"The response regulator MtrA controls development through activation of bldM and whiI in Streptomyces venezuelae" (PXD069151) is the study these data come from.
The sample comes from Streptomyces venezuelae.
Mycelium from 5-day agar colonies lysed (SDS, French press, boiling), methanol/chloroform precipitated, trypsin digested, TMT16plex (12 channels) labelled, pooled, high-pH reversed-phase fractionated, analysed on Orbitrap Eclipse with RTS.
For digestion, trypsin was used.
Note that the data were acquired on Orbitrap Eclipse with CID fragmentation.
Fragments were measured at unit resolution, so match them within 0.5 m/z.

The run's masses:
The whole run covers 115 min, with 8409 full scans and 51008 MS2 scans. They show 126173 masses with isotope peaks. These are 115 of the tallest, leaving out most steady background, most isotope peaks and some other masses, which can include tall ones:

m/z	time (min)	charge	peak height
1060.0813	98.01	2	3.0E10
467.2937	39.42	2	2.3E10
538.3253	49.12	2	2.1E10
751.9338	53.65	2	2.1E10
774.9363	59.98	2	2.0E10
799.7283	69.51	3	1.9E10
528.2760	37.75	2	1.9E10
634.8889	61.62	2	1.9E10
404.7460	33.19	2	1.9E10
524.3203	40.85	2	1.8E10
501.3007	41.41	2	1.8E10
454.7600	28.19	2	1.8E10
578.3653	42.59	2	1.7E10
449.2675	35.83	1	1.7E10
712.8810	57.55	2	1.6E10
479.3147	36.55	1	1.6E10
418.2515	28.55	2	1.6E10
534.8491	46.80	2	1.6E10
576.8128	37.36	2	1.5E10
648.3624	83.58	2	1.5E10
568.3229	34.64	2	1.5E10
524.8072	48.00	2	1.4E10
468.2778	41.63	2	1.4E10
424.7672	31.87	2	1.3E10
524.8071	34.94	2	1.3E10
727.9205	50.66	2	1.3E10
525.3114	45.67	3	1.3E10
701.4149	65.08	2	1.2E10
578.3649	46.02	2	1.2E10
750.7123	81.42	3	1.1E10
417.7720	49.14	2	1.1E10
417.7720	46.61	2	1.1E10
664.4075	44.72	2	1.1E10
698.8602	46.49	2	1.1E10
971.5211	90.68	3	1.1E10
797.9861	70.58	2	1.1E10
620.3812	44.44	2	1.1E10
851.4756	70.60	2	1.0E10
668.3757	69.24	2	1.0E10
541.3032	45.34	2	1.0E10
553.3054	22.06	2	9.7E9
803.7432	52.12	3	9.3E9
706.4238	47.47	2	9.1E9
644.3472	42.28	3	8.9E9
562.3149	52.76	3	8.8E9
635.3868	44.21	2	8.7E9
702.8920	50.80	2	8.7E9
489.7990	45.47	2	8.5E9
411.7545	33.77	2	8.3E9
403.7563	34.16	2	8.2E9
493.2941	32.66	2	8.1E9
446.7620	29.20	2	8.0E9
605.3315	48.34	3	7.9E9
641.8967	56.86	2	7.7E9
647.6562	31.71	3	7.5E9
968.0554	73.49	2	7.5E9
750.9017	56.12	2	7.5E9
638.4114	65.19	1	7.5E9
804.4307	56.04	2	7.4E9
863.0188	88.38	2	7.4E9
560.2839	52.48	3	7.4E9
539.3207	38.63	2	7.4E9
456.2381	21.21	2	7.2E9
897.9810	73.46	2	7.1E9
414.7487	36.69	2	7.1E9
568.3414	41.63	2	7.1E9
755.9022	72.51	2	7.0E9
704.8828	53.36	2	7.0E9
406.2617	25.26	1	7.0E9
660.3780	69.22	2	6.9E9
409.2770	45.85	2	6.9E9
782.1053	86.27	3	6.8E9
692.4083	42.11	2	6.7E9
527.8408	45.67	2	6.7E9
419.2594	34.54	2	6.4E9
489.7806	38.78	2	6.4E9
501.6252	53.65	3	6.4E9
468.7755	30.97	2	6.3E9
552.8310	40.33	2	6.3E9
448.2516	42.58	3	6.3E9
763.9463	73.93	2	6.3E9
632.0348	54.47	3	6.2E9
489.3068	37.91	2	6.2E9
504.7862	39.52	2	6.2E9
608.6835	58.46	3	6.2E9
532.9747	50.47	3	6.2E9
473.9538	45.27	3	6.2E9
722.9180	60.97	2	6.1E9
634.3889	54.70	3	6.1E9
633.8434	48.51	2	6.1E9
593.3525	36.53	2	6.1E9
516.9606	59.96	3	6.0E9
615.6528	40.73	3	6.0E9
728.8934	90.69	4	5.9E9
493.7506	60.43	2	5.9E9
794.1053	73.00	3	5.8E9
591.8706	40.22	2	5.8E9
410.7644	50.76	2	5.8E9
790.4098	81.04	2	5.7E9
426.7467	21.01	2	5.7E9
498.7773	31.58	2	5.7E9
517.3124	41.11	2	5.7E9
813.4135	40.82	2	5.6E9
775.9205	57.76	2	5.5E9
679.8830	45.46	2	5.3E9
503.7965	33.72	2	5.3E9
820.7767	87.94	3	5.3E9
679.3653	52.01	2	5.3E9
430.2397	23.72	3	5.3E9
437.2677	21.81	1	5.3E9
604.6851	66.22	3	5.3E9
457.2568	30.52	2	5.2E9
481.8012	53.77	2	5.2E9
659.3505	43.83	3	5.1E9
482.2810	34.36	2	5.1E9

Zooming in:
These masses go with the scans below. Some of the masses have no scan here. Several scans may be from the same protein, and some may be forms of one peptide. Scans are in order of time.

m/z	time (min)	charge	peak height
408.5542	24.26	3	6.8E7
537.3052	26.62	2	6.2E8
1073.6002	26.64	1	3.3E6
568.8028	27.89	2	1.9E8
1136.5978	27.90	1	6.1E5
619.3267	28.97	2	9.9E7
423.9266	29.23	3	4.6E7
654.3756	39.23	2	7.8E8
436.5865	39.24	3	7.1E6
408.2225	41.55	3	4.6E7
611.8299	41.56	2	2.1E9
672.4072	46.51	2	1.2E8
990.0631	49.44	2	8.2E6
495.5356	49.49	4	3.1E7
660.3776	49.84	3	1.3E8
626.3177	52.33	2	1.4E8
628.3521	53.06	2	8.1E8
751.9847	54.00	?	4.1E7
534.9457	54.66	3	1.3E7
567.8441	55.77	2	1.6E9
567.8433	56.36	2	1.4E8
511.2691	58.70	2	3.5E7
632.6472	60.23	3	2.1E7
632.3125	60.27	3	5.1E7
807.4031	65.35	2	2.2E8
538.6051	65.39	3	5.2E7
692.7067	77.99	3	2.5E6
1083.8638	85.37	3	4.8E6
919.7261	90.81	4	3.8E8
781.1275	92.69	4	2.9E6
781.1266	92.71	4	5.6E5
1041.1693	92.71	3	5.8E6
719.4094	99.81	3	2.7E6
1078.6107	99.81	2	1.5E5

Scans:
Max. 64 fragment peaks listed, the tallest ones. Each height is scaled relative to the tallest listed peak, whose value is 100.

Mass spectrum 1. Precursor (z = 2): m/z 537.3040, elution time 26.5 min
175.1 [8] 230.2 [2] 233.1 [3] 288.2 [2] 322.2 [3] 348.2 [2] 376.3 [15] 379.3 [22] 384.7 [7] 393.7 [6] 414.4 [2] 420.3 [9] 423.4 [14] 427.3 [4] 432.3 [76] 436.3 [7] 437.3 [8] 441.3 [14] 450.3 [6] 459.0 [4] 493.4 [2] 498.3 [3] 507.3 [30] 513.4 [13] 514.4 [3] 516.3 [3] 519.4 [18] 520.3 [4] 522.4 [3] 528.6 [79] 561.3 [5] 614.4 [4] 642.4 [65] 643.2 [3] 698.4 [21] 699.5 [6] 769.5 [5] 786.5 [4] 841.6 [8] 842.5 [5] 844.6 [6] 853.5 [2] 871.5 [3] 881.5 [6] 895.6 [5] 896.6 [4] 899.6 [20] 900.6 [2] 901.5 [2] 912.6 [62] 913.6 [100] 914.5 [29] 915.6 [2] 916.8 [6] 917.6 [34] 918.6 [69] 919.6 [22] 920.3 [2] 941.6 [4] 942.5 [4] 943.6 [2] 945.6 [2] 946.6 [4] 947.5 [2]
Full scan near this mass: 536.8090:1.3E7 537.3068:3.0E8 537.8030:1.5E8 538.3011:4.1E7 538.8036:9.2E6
Matches:
  [TMTpro]-AHEGSLR, 98%
Source protein: Anti-sigma factor antagonist (DEJ46_21615, A0A5P2AV06)
Interpreted peaks: y(1) (175.1), y(2) (288.2), a(1) (348.2), b(1) (376.3), y(4)-18 (414.4), y(4) (432.3), b(6)-18^2+ (441.3), b(2) (513.4), b(2) isotope (514.4), p-18^2+ (528.6), y(5) (561.3), a(3) (614.4), b(3) (642.4), y(6) (698.4), b(4) (699.5), b(5) (786.5), a(6) (871.5), b(6)-18 (881.5), b(6) (899.6), b(6) isotope (900.6)

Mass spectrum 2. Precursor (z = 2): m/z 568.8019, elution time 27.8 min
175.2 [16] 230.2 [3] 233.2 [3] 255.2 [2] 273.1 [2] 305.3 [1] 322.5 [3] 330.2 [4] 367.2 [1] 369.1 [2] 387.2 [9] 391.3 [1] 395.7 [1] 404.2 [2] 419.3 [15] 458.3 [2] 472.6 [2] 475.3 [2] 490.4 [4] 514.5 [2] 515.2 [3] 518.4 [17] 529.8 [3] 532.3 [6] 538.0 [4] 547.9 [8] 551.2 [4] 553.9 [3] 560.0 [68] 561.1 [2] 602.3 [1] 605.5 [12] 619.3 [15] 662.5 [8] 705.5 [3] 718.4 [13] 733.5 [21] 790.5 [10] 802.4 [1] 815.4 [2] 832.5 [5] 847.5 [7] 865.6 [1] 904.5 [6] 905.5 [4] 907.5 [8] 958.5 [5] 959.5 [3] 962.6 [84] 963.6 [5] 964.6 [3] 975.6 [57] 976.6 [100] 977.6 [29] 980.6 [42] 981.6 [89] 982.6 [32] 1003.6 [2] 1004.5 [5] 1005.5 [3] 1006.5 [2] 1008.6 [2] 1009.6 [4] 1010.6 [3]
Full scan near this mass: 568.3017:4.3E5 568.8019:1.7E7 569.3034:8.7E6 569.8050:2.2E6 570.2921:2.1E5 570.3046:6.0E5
Matches:
  [TMTpro]-NVSGAGGDR, 99%
Source protein: Anti-sigma factor antagonist (DEJ46_21615, A0A5P2AV06)
Interpreted peaks: y(1) (175.2), y(3)-17 (330.2), y(4)-17 (387.2), y(4) (404.2), b(1) (419.3), y(5)-17 (458.3), y(5) (475.3), a(2) (490.4), y(6)-17 (515.2), b(2) (518.4), y(6) (532.3), p-18^2+ (560.0), b(3) (605.5), y(7) (619.3), b(4) (662.5), a(5) (705.5), y(8) (718.4), b(5) (733.5), b(6) (790.5), b(7) (847.5), b(8) (962.6), b(8) isotope (963.6)

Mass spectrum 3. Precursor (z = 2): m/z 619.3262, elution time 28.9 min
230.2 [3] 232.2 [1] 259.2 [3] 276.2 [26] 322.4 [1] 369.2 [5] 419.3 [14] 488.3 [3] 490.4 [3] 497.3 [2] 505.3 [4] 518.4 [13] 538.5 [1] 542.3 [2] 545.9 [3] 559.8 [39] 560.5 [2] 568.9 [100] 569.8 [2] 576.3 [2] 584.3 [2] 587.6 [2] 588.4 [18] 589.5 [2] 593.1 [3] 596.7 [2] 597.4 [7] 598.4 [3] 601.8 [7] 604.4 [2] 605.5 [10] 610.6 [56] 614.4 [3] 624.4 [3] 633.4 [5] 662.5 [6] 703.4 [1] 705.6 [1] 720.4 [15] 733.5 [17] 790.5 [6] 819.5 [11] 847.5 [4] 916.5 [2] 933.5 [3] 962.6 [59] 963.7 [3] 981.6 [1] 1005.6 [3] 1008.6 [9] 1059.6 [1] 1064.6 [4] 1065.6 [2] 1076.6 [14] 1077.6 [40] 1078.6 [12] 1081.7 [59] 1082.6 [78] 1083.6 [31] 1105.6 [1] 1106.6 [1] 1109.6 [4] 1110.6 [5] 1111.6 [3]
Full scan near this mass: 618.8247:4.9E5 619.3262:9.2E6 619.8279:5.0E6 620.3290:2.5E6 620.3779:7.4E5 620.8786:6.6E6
Compared with scan 2, this peptide measures about 101.05 Da heavier. Recurring here: scan 2's b(1), b(2), b(3), b(4), b(5), b(6), b(7) and b(8). Moved by the same mass: scan 2's y(1) to 276.2 (y(2) here), y(4) to 505.3 (y(5) here), y(6) to 633.4 (y(7) here), y(7) to 720.4 (y(8) here), y(8) to 819.5 (y(9) here).
Matches:
  [TMTpro]-NVSGAGGDRT, 99%
Source protein: Anti-sigma factor antagonist (DEJ46_21615, A0A5P2AV06)
Interpreted peaks: y(2)-17 (259.2), y(2) (276.2), b(1) (419.3), y(5)-17 (488.3), a(2) (490.4), y(5) (505.3), b(2) (518.4), b(9)^2+ (559.8), b(3)-17 (588.4), b(3)-17 isotope (589.5), b(3) (605.5), p-18^2+ (610.6), y(7) (633.4), b(4) (662.5), y(8) (720.4), b(5) (733.5), b(6) (790.5), y(9) (819.5), b(7) (847.5), b(8) (962.6), b(8) isotope (963.7)

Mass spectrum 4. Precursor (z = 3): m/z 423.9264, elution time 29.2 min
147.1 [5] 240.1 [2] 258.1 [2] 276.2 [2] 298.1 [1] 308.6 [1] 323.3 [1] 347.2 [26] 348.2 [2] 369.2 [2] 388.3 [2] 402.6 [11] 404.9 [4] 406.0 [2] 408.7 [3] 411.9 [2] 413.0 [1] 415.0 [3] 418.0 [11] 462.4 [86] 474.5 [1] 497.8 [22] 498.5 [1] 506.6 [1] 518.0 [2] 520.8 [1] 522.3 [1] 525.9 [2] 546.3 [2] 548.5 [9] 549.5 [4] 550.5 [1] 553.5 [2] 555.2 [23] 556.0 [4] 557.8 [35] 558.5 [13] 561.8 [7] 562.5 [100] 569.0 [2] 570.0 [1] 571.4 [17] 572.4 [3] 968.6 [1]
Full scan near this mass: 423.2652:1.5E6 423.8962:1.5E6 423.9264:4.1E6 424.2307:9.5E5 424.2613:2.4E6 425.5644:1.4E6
Matches: not identified

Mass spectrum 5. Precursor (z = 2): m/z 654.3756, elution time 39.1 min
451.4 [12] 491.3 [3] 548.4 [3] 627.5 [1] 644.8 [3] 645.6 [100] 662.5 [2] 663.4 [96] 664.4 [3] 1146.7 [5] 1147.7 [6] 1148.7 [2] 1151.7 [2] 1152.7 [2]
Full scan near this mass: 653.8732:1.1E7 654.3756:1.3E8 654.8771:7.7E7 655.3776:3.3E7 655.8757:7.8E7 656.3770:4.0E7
Matches:
  [TMTpro]-GEGDPPK[TMTpro], 98%
Source protein: Peptidyl-prolyl cis-trans isomerase (DEJ46_31850, A0A5P2AYP8)
Interpreted peaks: y(1) (451.4), b(2) (491.3), y(3)-18 (627.5), b(4) (663.4), b(4) isotope (664.4)

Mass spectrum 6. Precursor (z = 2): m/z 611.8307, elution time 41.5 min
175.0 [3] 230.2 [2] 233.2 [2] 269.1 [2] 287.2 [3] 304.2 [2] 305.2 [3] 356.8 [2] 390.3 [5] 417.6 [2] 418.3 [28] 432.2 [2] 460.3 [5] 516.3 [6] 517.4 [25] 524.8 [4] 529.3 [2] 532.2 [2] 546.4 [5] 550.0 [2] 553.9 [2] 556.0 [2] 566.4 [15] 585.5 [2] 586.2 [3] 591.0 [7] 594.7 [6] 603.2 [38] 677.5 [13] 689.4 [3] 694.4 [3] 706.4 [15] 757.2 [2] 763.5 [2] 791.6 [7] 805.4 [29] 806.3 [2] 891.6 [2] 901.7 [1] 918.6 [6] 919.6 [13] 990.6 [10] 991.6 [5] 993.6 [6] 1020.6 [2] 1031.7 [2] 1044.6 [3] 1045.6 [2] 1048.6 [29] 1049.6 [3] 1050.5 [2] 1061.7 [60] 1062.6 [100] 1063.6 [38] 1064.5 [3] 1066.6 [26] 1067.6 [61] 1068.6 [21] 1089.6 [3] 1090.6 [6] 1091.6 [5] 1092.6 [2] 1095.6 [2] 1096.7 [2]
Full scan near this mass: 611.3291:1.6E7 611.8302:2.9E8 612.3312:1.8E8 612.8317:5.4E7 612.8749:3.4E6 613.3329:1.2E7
Matches:
  [TMTpro]-LVC[Carbamidomethyl]NQER, 99%
Source protein: Anti-sigma factor antagonist (DEJ46_21615, A0A5P2AV06)
Interpreted peaks: y(2)-17 (287.2), y(2) (304.2), a(1) (390.3), b(1) (418.3), y(3) (432.2), b(2) (517.4), y(4)-17 (529.3), y(4) (546.4), p-18^2+ (603.2), b(3) (677.5), y(5)-17 (689.4), y(5) (706.4), b(4) (791.6), y(6) (805.4), y(6) isotope (806.3), b(5) (919.6), b(6) (1048.6), b(6) isotope (1049.6)

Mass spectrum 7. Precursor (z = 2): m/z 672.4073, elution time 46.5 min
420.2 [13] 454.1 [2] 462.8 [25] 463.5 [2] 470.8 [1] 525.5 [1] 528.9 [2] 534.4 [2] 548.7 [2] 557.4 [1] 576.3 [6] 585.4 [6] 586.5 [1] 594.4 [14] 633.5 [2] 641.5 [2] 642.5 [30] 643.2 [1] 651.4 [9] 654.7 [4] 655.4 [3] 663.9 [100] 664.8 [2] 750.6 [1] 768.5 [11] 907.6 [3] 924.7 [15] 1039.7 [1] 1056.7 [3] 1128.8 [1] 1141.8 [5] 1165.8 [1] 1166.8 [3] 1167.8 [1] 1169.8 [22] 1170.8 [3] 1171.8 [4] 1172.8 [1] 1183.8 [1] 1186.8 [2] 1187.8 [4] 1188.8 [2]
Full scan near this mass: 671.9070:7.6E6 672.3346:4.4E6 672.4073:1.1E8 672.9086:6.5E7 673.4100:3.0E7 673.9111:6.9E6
Matches:
  [TMTpro]-DRPNVAVLR, 98%
Source protein: Aromatic amino acid aminotransferase (hisC, A0A5P2AXZ5)
Interpreted peaks: b(1) (420.2), y(8)^2+ (462.8), b(7)^2+ (528.9), b(2) (576.3), b(8)^2+ (585.4), b(3)-18 (655.4), p-18^2+ (663.9), y(7) (768.5), y(8)-17 (907.6), y(8) (924.7), b(7) (1056.7), a(8) (1141.8), b(8) (1169.8), b(8) isotope (1170.8)

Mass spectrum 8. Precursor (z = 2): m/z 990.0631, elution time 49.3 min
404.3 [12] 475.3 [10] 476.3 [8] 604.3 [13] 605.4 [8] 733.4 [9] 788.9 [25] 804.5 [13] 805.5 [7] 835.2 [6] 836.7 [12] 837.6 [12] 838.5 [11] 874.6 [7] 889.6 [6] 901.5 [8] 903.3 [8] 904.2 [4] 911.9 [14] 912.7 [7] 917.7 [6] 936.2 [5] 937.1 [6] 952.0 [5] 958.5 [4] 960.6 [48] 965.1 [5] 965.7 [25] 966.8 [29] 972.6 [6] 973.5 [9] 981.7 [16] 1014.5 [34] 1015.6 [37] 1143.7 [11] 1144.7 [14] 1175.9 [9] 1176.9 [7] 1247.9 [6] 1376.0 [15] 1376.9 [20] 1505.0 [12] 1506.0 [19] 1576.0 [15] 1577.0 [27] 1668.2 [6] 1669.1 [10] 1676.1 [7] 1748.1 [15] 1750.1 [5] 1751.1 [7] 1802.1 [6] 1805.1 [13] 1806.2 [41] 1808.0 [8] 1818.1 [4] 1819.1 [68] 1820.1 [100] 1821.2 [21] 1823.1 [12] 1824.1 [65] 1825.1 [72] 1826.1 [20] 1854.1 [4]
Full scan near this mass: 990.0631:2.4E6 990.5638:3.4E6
Matches:
  [TMTpro]-VK[TMTpro]EPIAEEYHR, 99%
Source protein: Alanine dehydrogenase (ald, A0A5P2AZD2)
Interpreted peaks: b(1) (404.3), y(3) (475.3), y(4) (604.3), y(5) (733.4), y(10)^2+ (788.9), y(6) (804.5), y(6) isotope (805.5), b(2) (836.7), y(7) (917.7), b(3) (965.7), y(8) (1014.5), y(9) (1143.7), b(5) (1175.9), b(5) isotope (1176.9), b(7) (1376.0), b(8) (1505.0), y(10) (1576.0), b(9) (1668.2), b(10) (1805.1)

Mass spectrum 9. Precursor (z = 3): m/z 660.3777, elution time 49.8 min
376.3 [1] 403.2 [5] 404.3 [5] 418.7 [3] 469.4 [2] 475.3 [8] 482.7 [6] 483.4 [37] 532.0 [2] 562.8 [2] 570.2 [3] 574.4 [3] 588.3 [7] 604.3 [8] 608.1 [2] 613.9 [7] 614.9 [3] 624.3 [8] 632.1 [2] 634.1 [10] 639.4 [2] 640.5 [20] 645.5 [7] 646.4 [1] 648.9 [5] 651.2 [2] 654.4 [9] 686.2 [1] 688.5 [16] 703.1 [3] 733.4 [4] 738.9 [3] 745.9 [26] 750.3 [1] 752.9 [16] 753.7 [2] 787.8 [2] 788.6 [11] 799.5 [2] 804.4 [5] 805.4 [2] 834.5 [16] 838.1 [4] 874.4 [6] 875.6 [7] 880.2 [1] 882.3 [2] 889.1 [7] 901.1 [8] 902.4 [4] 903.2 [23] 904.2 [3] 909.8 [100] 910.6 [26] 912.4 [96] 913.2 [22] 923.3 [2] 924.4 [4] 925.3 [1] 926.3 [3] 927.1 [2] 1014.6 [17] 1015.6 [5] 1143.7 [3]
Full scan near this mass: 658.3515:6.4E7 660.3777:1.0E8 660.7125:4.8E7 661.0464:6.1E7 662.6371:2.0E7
Same neutral mass as scan 8, in a different charge state. The peaks in common include scan 8's b(1), y(3), y(4), y(5), y(6), y(8), y(9) and y(10)^2+.
Matches:
  [TMTpro]-VK[TMTpro]EPIAEEYHR, 99%
Source protein: Alanine dehydrogenase (ald, A0A5P2AZD2)
Interpreted peaks: b(1) (404.3), y(3) (475.3), b(3)^2+ (483.4), y(4) (604.3), p-18^3+ (654.4), b(7)^2+ (688.5), y(5) (733.4), b(8)^2+ (752.9), y(10)^2+ (788.6), y(6) (804.4), y(6) isotope (805.4), b(9)^2+ (834.5), b(10)^2+ (903.2), y(8) (1014.6), y(8) isotope (1015.6), y(9) (1143.7)

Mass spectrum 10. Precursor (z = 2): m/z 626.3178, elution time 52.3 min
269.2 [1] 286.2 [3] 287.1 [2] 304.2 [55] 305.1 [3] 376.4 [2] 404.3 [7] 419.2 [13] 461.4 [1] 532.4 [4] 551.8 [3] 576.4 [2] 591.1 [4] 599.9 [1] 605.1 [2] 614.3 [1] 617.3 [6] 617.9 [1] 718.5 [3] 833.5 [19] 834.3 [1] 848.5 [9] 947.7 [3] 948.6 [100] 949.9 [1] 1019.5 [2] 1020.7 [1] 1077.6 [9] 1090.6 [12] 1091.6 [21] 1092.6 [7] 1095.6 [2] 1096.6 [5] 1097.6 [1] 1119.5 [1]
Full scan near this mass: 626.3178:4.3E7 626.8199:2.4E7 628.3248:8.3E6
Matches:
  [TMTpro]-VGAWDDER, 99%
Source protein: Adenosylcobinamide kinase (DEJ46_29000, A0A5P2AWU7)
Interpreted peaks: y(2)-18 (286.2), y(2) (304.2), a(1) (376.4), b(1) (404.3), y(3) (419.2), b(2) (461.4), b(3) (532.4), p-18^2+ (617.3), b(4) (718.5), b(5) (833.5), y(7) (848.5), b(6) (948.6), b(7) (1077.6)

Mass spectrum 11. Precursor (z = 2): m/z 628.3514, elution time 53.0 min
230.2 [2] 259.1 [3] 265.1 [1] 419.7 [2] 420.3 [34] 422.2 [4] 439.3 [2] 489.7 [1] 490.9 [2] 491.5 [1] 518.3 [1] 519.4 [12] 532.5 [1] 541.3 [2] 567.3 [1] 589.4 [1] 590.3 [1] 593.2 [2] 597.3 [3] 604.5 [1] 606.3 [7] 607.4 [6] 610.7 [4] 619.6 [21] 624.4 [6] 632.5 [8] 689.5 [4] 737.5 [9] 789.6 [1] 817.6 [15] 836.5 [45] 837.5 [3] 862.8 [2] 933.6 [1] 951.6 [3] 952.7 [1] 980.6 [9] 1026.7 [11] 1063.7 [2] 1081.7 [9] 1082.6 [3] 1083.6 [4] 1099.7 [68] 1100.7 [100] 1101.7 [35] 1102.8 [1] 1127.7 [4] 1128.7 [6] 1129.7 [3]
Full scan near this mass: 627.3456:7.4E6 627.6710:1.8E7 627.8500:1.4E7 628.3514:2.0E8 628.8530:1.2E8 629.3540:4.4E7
Matches:
  [TMTpro]-DVIGQYTR, 99%
Source protein: Glycoside hydrolase (DEJ46_31725, A0A5P2AXX0)
Interpreted peaks: y(2)-17 (259.1), b(1) (420.3), y(3)-17 (422.2), y(3) (439.3), b(2) (519.4), a(3) (604.5), y(5)-18 (606.3), p-18^2+ (619.6), y(5) (624.4), b(3) (632.5), b(4) (689.5), y(6) (737.5), b(5) (817.6), y(7) (836.5), y(7) isotope (837.5), b(6) (980.6), b(7)-18 (1063.7), b(7) (1081.7), b(7) isotope (1082.6)

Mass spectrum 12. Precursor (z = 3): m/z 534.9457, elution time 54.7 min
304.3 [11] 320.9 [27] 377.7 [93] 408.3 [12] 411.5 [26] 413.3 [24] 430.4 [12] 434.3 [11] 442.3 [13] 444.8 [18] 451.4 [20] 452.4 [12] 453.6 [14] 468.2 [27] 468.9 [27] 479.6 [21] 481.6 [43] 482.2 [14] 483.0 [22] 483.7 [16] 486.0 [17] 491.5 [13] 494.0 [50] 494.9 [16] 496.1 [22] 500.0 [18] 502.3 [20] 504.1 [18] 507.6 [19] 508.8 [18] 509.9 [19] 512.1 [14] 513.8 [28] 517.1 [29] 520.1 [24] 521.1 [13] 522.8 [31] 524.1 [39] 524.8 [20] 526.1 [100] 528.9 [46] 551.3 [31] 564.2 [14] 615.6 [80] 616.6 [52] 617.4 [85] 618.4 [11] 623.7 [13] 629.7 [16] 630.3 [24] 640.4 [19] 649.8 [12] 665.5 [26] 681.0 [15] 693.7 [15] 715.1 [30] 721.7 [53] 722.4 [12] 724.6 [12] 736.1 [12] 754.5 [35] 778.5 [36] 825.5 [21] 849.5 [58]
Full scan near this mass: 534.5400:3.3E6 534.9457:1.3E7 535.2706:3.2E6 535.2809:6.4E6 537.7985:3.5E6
Matches:
  [TMTpro]-YFYAHDEVVR, 99%
Source protein: 6-phospho-beta-glucosidase (DEJ46_26195, A0A5P2AX99)
Interpreted peaks: y(6)^2+ (377.7), y(7)^2+ (413.3), b(5)^2+ (494.0), y(4) (502.3), b(6)^2+ (551.3), y(5) (617.4), y(5) isotope (618.4), b(8)^2+ (665.5), b(9)^2+ (715.1), y(6) (754.5), b(3) (778.5), y(7) (825.5), b(4) (849.5)

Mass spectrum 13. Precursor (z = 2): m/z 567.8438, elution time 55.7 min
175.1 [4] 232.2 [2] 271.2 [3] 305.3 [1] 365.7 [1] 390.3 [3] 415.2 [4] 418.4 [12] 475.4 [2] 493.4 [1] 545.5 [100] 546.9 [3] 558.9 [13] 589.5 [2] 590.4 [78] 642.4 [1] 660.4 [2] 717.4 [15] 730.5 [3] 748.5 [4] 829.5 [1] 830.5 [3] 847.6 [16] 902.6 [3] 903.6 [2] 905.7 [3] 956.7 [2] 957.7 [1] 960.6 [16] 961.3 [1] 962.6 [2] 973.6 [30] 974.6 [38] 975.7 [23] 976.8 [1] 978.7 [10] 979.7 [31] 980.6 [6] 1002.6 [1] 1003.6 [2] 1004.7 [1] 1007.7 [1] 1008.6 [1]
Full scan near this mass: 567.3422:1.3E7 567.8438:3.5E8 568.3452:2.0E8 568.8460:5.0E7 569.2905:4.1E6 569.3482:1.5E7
Matches:
  [TMTpro]-LGDGTVIR, 99%
Source protein: FAD-dependent oxidoreductase (DEJ46_27170, A0A5P2AVZ7)
Interpreted peaks: y(1) (175.1), y(2)-17 (271.2), a(1) (390.3), b(1) (418.4), b(2) (475.4), y(5) (545.5), p-18^2+ (558.9), b(3) (590.4), y(7) (717.4), b(5)-18 (730.5), b(5) (748.5), b(6)-18 (829.5), b(6)-17 (830.5), b(6) (847.6), b(7) (960.6)

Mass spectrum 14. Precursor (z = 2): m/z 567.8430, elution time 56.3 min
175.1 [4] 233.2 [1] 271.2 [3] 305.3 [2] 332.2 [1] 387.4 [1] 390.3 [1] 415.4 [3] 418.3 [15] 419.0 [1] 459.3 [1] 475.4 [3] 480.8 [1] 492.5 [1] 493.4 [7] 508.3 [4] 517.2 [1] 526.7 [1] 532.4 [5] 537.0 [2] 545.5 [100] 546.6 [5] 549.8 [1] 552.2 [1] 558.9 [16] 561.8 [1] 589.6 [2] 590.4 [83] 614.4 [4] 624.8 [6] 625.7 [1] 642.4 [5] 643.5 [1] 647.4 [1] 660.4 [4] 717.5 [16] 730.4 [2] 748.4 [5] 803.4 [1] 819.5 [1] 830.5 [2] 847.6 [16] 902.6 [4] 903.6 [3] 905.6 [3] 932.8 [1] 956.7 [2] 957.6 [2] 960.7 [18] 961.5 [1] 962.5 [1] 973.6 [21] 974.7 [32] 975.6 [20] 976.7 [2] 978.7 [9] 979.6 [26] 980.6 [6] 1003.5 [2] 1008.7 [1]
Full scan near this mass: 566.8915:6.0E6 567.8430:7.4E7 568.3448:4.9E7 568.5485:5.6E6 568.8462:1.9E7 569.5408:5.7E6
Same precursor as scan 13. Recurring here: that scan's b(2), b(3), b(5), b(6), b(7), y(1), y(5) and y(7).
Matches:
  [TMTpro]-LGDGTVIR, 99%
Source protein: FAD-dependent oxidoreductase (DEJ46_27170, A0A5P2AVZ7)
Interpreted peaks: y(1) (175.1), y(2)-17 (271.2), b(1) (418.3), b(2) (475.4), y(5) (545.5), y(5) isotope (546.6), p-18^2+ (558.9), b(3) (590.4), y(6)-18 (642.4), b(4) (647.4), y(6) (660.4), y(7) (717.5), b(5) (748.4), b(6) (847.6), b(7) (960.7), b(7) isotope (961.5)

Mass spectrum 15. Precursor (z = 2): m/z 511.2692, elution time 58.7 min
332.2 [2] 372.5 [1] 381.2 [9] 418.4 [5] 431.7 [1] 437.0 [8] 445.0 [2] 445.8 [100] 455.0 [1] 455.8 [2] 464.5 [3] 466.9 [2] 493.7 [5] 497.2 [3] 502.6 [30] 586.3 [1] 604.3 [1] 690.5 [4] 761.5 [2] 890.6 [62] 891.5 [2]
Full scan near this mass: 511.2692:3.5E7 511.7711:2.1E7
Matches: unidentified

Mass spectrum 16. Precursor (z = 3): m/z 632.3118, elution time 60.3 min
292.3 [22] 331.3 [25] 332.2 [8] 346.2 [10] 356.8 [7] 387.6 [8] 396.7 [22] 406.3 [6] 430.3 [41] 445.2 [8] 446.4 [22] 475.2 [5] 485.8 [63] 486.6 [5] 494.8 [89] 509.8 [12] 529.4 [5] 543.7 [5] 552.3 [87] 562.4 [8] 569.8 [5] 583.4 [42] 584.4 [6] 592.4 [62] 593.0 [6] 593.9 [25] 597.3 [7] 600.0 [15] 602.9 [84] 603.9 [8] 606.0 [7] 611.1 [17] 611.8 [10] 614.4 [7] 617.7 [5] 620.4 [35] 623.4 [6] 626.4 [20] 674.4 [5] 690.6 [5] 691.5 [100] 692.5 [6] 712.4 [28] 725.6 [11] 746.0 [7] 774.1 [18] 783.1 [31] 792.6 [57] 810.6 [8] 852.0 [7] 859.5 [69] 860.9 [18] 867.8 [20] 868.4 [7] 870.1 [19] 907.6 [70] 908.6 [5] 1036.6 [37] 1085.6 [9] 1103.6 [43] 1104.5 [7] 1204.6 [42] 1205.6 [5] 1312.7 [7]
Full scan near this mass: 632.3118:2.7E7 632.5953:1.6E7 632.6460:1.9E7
Matches:
  [TMTpro]-TWVTDEFEHDGVR, 99%
Source protein: Alpha/beta hydrolase (DEJ50_02285, A0A5P2DFR9)
Interpreted peaks: y(5)^2+ (292.3), y(3) (331.3), y(6)^2+ (356.8), b(1) (406.3), y(7)^2+ (430.3), y(4) (446.4), y(8)^2+ (494.8), b(6)-18^2+ (509.8), y(9)^2+ (552.3), y(5) (583.4), y(5) isotope (584.4), b(7)^2+ or b(2) (592.4), y(10)-18^2+ (593.9), y(10)^2+ (602.9), p-18^3+ (626.4), b(3) (691.5), b(3) isotope (692.5), y(6) (712.4), b(9)^2+ (725.6), b(10)-18^2+ (774.1), b(10)^2+ (783.1), b(4) (792.6), b(12)-18^2+ (852.0), y(7) (859.5), b(12)^2+ (860.9), b(5) (907.6), b(5) isotope (908.6), b(6) (1036.6), y(9)-18 (1085.6), y(9) (1103.6), y(9) isotope (1104.5), y(10) (1204.6), y(10) isotope (1205.6), b(8) (1312.7)

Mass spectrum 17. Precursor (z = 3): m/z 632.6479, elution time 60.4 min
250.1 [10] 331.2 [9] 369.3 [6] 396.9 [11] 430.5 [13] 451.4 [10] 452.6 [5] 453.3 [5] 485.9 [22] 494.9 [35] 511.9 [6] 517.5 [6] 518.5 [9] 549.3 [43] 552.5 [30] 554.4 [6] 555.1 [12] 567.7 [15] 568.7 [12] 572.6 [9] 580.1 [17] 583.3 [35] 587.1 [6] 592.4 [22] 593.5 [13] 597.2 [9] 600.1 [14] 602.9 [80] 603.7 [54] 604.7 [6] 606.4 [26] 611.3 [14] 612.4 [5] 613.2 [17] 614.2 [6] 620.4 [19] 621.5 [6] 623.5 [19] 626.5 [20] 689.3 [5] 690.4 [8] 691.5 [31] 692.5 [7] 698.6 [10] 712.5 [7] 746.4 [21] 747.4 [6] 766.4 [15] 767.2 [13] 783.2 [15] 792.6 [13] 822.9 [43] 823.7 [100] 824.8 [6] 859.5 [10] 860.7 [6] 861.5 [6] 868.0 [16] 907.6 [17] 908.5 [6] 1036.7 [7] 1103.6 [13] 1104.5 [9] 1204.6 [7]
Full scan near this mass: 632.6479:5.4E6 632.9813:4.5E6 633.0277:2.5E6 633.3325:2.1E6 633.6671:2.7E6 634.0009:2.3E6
Matches:
  [TMTpro]-TWVTDEFEHDGVR picked at isotope +1, 99%
Source protein: Alpha/beta hydrolase (DEJ50_02285, A0A5P2DFR9)
Interpreted peaks: y(3) (331.2), y(7)^2+ (430.5), y(8)-18^2+ (485.9), y(8)^2+ (494.9), y(9)^2+ (552.5), y(5) (583.3), b(2) or b(7)^2+ (592.4), y(10)^2+ (602.9), p-18^3+ (626.5), b(3) (691.5), b(3) isotope (692.5), y(6) (712.5), b(10)^2+ (783.2), b(4) (792.6), y(7) (859.5), b(5) (907.6), b(5) isotope (908.5), b(6) (1036.7), y(9) (1103.6), y(9) isotope (1104.5), y(10) (1204.6)

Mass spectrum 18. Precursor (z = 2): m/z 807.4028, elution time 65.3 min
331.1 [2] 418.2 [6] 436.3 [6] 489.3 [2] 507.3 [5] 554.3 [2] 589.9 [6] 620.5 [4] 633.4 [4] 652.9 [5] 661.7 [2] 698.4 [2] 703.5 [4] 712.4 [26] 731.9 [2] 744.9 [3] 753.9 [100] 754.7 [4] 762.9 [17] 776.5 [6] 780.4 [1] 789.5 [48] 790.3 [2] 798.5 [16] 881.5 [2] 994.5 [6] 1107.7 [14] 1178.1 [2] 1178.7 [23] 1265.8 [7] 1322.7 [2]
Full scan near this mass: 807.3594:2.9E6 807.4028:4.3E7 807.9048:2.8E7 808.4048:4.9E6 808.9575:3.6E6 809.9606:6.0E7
Matches:
  [TMTpro]-EC[Carbamidomethyl]TDALLASGTTA, 99%
Source protein: Alanine dehydrogenase (ald, A0A5P2AZD2)
Interpreted peaks: y(5)-18 (418.2), y(5) (436.3), y(6)-18 (489.3), y(6) (507.3), y(7) (620.5), p-18^2+ (798.5), b(5) (881.5), b(6) (994.5), b(7) (1107.7), b(8) (1178.7), b(9) (1265.8), b(10) (1322.7)

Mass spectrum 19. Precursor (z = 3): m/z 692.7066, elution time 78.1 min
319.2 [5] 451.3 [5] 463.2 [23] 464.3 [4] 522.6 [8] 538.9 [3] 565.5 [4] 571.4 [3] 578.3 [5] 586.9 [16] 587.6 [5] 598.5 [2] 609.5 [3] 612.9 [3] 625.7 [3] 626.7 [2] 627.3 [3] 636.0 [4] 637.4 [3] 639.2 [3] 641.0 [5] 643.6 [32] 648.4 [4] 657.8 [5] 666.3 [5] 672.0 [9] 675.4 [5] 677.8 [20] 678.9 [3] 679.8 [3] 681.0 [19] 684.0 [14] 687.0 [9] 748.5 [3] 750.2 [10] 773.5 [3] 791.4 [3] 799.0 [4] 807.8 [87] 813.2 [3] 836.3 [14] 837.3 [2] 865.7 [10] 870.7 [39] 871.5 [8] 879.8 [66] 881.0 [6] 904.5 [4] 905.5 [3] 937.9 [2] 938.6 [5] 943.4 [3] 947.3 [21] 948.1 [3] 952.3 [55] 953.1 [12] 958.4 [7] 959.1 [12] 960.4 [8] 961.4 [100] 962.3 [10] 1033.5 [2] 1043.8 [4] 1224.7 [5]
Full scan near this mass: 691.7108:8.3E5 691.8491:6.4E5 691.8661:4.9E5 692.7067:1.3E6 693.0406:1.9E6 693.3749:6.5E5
Matches:
  [TMTpro]-LREQLVELVNDGSYH, 99%
Source protein: Anti-sigma factor antagonist (DEJ46_21615, A0A5P2AV06)
Interpreted peaks: y(2) (319.2), y(4) (463.2), y(4) isotope (464.3), y(5) (578.3), b(7)^2+ (586.9), b(8)^2+ (643.6), b(9)-18^2+ (684.0), p-18^3+ (687.0), b(10)^2+ (750.2), y(7) (791.4), b(11)^2+ (807.8), b(12)^2+ (836.3), b(13)-18^2+ (870.7), b(13)^2+ (879.8), y(8) (904.5), y(8) isotope (905.5), b(14)-18^2+ (952.3), b(14)^2+ (961.4), y(9) (1033.5), b(6) (1043.8)

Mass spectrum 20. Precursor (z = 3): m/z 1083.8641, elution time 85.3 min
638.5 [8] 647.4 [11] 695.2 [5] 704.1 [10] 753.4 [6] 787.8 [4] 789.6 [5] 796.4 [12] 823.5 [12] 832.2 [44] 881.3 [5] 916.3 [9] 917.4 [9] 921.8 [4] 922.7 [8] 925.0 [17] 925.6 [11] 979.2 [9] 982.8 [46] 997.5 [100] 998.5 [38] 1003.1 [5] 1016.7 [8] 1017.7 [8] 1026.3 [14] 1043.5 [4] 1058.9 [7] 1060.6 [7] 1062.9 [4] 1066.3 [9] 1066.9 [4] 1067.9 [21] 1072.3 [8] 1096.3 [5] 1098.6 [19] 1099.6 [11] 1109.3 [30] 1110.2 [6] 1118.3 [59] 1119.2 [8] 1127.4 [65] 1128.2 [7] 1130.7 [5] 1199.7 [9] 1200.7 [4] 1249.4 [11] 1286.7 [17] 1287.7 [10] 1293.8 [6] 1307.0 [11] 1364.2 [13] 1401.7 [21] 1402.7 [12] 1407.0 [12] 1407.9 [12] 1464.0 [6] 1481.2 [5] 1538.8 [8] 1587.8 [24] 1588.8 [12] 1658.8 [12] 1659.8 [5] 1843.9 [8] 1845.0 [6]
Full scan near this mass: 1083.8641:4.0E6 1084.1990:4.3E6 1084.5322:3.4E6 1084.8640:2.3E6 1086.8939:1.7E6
Matches:
  K[TMTpro]GDALQVNYLGQAWDSTTPFDNSFDR, 95%
Source protein: Peptidyl-prolyl cis-trans isomerase (DEJ46_31850, A0A5P2AYP8)
Interpreted peaks: b(9)^2+ (647.4), b(10)^2+ (704.1), y(6) (753.4), b(5) (789.6), b(12)^2+ (796.4), b(13)^2+ (832.2), b(14)-18^2+ (916.3), y(16)^2+ (922.7), b(14)^2+ (925.0), y(17)^2+ (979.2), b(15)^2+ (982.8), y(8) (997.5), y(8) isotope (998.5), b(7) (1016.7), b(16)^2+ (1026.3), y(18)^2+ (1060.6), b(17)-18^2+ (1067.9), y(9) (1098.6), y(9) isotope (1099.6), b(18)-18^2+ (1118.3), b(18)^2+ (1127.4), b(8) (1130.7), y(10) (1199.7), y(10) isotope (1200.7), b(20)^2+ (1249.4), y(11) (1286.7), b(9) (1293.8), b(21)^2+ (1307.0), b(22)^2+ (1364.2), y(12) (1401.7), y(12) isotope (1402.7), b(10) (1407.0), b(10) isotope (1407.9), b(11) (1464.0), y(13) (1587.8), y(13) isotope (1588.8), y(14) (1658.8), y(14) isotope (1659.8), y(16) (1843.9), y(16) isotope (1845.0)

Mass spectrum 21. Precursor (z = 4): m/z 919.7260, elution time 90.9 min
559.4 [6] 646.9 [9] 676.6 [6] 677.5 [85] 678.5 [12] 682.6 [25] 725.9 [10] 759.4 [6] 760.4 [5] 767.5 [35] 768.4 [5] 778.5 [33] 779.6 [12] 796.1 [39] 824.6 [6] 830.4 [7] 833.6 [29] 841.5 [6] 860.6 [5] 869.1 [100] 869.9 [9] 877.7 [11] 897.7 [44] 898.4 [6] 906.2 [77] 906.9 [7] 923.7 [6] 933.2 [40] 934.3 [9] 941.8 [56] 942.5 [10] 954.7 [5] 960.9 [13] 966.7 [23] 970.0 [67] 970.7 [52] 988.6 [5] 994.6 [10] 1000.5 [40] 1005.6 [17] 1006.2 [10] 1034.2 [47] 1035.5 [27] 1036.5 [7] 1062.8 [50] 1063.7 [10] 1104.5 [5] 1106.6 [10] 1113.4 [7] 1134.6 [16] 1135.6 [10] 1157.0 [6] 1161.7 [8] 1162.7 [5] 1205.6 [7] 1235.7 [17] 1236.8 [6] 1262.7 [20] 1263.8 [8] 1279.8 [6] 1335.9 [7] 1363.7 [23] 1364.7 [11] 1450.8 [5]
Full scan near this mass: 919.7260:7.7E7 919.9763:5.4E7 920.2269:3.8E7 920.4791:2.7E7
Matches:
  [TMTpro]-TSDEWIAEGASTGGAGAPYDFAVIQVTPEK[TMTpro], 99%
Source protein: Secreted protein (DEJ46_10255, A0A5P2B1Y3)
Interpreted peaks: y(3) (677.5), y(3) isotope (678.5), y(4) (778.5), y(4) isotope (779.6), y(5) (877.7), b(16)^2+ (897.7), y(13)^2+ (906.2), y(14)^2+ (941.8), y(15)^2+ (970.0), y(6)-17 (988.6), y(6) or y(16)^2+ (1005.6), y(17)^2+ (1034.2), y(18)^2+ (1062.8), y(19)^2+ (1113.4), y(20)^2+ (1157.0), b(23)^2+ (1279.8)

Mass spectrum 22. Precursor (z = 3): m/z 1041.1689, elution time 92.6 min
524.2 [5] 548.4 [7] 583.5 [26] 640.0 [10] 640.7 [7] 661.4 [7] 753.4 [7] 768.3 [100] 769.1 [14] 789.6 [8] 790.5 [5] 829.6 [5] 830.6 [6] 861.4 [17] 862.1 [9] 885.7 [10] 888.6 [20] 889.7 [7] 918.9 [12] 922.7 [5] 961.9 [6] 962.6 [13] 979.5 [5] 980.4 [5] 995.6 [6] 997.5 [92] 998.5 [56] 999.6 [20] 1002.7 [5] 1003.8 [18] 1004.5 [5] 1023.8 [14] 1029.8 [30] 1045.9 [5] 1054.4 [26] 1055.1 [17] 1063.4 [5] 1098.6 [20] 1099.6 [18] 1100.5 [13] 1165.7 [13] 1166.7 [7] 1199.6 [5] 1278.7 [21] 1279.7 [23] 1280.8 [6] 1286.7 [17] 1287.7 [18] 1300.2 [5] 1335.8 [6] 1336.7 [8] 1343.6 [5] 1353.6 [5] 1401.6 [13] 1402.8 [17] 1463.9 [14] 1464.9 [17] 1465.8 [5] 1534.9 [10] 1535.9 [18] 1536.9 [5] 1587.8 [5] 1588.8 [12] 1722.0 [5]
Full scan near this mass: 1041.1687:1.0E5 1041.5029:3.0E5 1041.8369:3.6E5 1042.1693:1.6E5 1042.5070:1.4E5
Against scan 20, the neutral mass is about 128.09 Da lighter. Recurring here: scan 20's y(6), y(8), y(9), y(10), y(11), y(12), y(13) and y(16)^2+. Shifted by that mass, divided by the ion's charge: scan 20's b(5) to 661.4 (b(4) here), b(7) to 888.6 (b(6) here), b(8) to 1002.7 (b(7) here), b(9) to 1165.7 (b(8) here), b(9)^2+ to 583.5 (b(8)^2+ here).
Matches:
  [TMTpro]-GDALQVNYLGQAWDSTTPFDNSFDR, 99%
Source protein: Peptidyl-prolyl cis-trans isomerase (DEJ46_31850, A0A5P2AYP8)
Interpreted peaks: y(4) (524.2), b(3) (548.4), b(8)^2+ (583.5), b(9)^2+ (640.0), b(4) (661.4), y(6) (753.4), b(12)^2+ (768.3), b(5) (789.6), b(5) isotope (790.5), b(13)^2+ (861.4), b(6) (888.6), b(6) isotope (889.7), b(14)^2+ (918.9), y(16)^2+ (922.7), y(8) (997.5), y(8) isotope (998.5), b(7) (1002.7), b(16)-18^2+ (1003.8), b(17)-18^2+ (1054.4), b(17)^2+ (1063.4), y(9) (1098.6), b(8) (1165.7), b(8) isotope (1166.7), y(10) (1199.6), b(9) (1278.7), y(11) (1286.7), y(22)^2+ (1287.7), b(10) (1335.8), y(12) (1401.6), b(11) (1463.9), b(12) (1534.9), y(13) (1587.8)

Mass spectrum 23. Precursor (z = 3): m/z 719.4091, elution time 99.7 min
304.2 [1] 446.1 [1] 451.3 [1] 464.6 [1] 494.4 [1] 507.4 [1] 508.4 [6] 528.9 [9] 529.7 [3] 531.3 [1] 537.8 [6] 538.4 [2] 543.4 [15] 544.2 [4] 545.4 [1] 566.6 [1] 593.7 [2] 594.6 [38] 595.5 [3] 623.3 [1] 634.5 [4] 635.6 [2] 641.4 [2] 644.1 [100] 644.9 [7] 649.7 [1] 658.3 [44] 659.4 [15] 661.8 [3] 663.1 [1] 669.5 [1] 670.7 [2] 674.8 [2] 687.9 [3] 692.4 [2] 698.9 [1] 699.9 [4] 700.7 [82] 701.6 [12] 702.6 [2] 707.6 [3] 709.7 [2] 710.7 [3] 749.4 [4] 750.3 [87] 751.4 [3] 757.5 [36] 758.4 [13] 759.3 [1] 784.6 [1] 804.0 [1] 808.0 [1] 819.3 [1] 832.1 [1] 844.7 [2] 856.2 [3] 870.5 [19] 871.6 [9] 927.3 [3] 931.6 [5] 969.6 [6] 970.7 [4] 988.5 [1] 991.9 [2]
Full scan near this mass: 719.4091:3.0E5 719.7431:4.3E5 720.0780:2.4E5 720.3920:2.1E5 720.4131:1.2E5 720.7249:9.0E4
Matches:
  [TMTpro]-DTLPITELVLVDPAAER, 99%
Source protein: 6-phospho-beta-glucosidase (DEJ46_26195, A0A5P2AX99)
Interpreted peaks: y(5) (543.4), y(5) isotope (544.2), b(8)^2+ (594.6), b(3) (634.5), b(9)^2+ (644.1), y(6) (658.3), y(6) isotope (659.4), b(10)^2+ (700.7), b(11)^2+ (750.3), y(7) (757.5), y(7) isotope (758.4), b(13)^2+ (856.2), y(8) (870.5), y(8) isotope (871.6), b(15)^2+ (927.3), y(9) (969.6)

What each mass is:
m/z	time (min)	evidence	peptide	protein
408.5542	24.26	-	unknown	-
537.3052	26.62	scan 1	[TMTpro]-AHEGSLR	Anti-sigma factor antagonist (A0A5P2AV06)
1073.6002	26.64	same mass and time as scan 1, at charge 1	[TMTpro]-AHEGSLR	Anti-sigma factor antagonist (A0A5P2AV06)
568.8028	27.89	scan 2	[TMTpro]-NVSGAGGDR	Anti-sigma factor antagonist (A0A5P2AV06)
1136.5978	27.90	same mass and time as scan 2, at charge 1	[TMTpro]-NVSGAGGDR	Anti-sigma factor antagonist (A0A5P2AV06)
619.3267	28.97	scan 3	[TMTpro]-NVSGAGGDRT	Anti-sigma factor antagonist (A0A5P2AV06)
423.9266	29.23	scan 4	unknown	-
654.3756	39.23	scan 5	[TMTpro]-GEGDPPK[TMTpro]	Peptidyl-prolyl cis-trans isomerase (A0A5P2AYP8)
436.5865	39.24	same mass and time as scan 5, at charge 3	[TMTpro]-GEGDPPK[TMTpro]	Peptidyl-prolyl cis-trans isomerase (A0A5P2AYP8)
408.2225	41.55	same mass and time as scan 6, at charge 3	[TMTpro]-LVC[Carbamidomethyl]NQER	Anti-sigma factor antagonist (A0A5P2AV06)
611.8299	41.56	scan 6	[TMTpro]-LVC[Carbamidomethyl]NQER	Anti-sigma factor antagonist (A0A5P2AV06)
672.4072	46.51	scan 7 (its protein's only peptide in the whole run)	[TMTpro]-DRPNVAVLR	hisC (rests on one peptide)
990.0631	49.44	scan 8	[TMTpro]-VK[TMTpro]EPIAEEYHR	ald
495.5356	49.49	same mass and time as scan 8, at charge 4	[TMTpro]-VK[TMTpro]EPIAEEYHR	ald
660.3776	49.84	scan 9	[TMTpro]-VK[TMTpro]EPIAEEYHR	ald
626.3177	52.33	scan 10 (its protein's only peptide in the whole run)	[TMTpro]-VGAWDDER	Adenosylcobinamide kinase (A0A5P2AWU7) (rests on one peptide)
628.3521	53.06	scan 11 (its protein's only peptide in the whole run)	[TMTpro]-DVIGQYTR	Glycoside hydrolase (A0A5P2AXX0) (rests on one peptide)
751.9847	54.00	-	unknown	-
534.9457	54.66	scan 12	[TMTpro]-YFYAHDEVVR	6-phospho-beta-glucosidase (A0A5P2AX99)
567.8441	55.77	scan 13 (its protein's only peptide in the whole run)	[TMTpro]-LGDGTVIR	FAD-dependent oxidoreductase (A0A5P2AVZ7) (rests on one peptide)
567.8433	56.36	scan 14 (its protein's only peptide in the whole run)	[TMTpro]-LGDGTVIR	FAD-dependent oxidoreductase (A0A5P2AVZ7) (rests on one peptide)
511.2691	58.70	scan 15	unknown	-
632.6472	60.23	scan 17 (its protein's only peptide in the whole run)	[TMTpro]-TWVTDEFEHDGVR picked at isotope +1	Alpha/beta hydrolase (A0A5P2DFR9) (rests on one peptide)
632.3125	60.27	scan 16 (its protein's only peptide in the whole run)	[TMTpro]-TWVTDEFEHDGVR	Alpha/beta hydrolase (A0A5P2DFR9) (rests on one peptide)
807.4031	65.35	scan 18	[TMTpro]-EC[Carbamidomethyl]TDALLASGTTA	ald
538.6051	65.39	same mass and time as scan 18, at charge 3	[TMTpro]-EC[Carbamidomethyl]TDALLASGTTA	ald
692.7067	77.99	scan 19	[TMTpro]-LREQLVELVNDGSYH	Anti-sigma factor antagonist (A0A5P2AV06)
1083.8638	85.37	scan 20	K[TMTpro]GDALQVNYLGQAWDSTTPFDNSFDR	Peptidyl-prolyl cis-trans isomerase (A0A5P2AYP8)
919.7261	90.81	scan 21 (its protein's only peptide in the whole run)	[TMTpro]-TSDEWIAEGASTGGAGAPYDFAVIQVTPEK[TMTpro]	Secreted protein (A0A5P2B1Y3) (rests on one peptide)
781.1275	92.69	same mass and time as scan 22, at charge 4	[TMTpro]-GDALQVNYLGQAWDSTTPFDNSFDR	Peptidyl-prolyl cis-trans isomerase (A0A5P2AYP8)
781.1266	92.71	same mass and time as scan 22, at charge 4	[TMTpro]-GDALQVNYLGQAWDSTTPFDNSFDR	Peptidyl-prolyl cis-trans isomerase (A0A5P2AYP8)
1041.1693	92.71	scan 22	[TMTpro]-GDALQVNYLGQAWDSTTPFDNSFDR	Peptidyl-prolyl cis-trans isomerase (A0A5P2AYP8)
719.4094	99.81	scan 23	[TMTpro]-DTLPITELVLVDPAAER	6-phospho-beta-glucosidase (A0A5P2AX99)
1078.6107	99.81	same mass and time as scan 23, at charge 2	[TMTpro]-DTLPITELVLVDPAAER	6-phospho-beta-glucosidase (A0A5P2AX99)

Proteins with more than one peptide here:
- Scans 1, 2, 3, 6 and 19: 5 peptides of Anti-sigma factor antagonist (DEJ46_21615, A0A5P2AV06). These scans cover residues 9-18, 34-48 and 76-89 of its 117 residues.
- Scans 5, 20 and 22: 3 peptides of Peptidyl-prolyl cis-trans isomerase (DEJ46_31850, A0A5P2AYP8). These scans cover residues 54-60 and 77-102 of its 313 residues.
- Scans 8, 9 and 18: 2 peptides of Alanine dehydrogenase (ald, A0A5P2AZD2). These scans cover residues 74-84 and 102-114 of its 371 residues.
- Scans 12 and 23: 2 peptides of 6-phospho-beta-glucosidase (DEJ46_26195, A0A5P2AX99). These scans cover residues 25-41 and 247-256 of its 421 residues.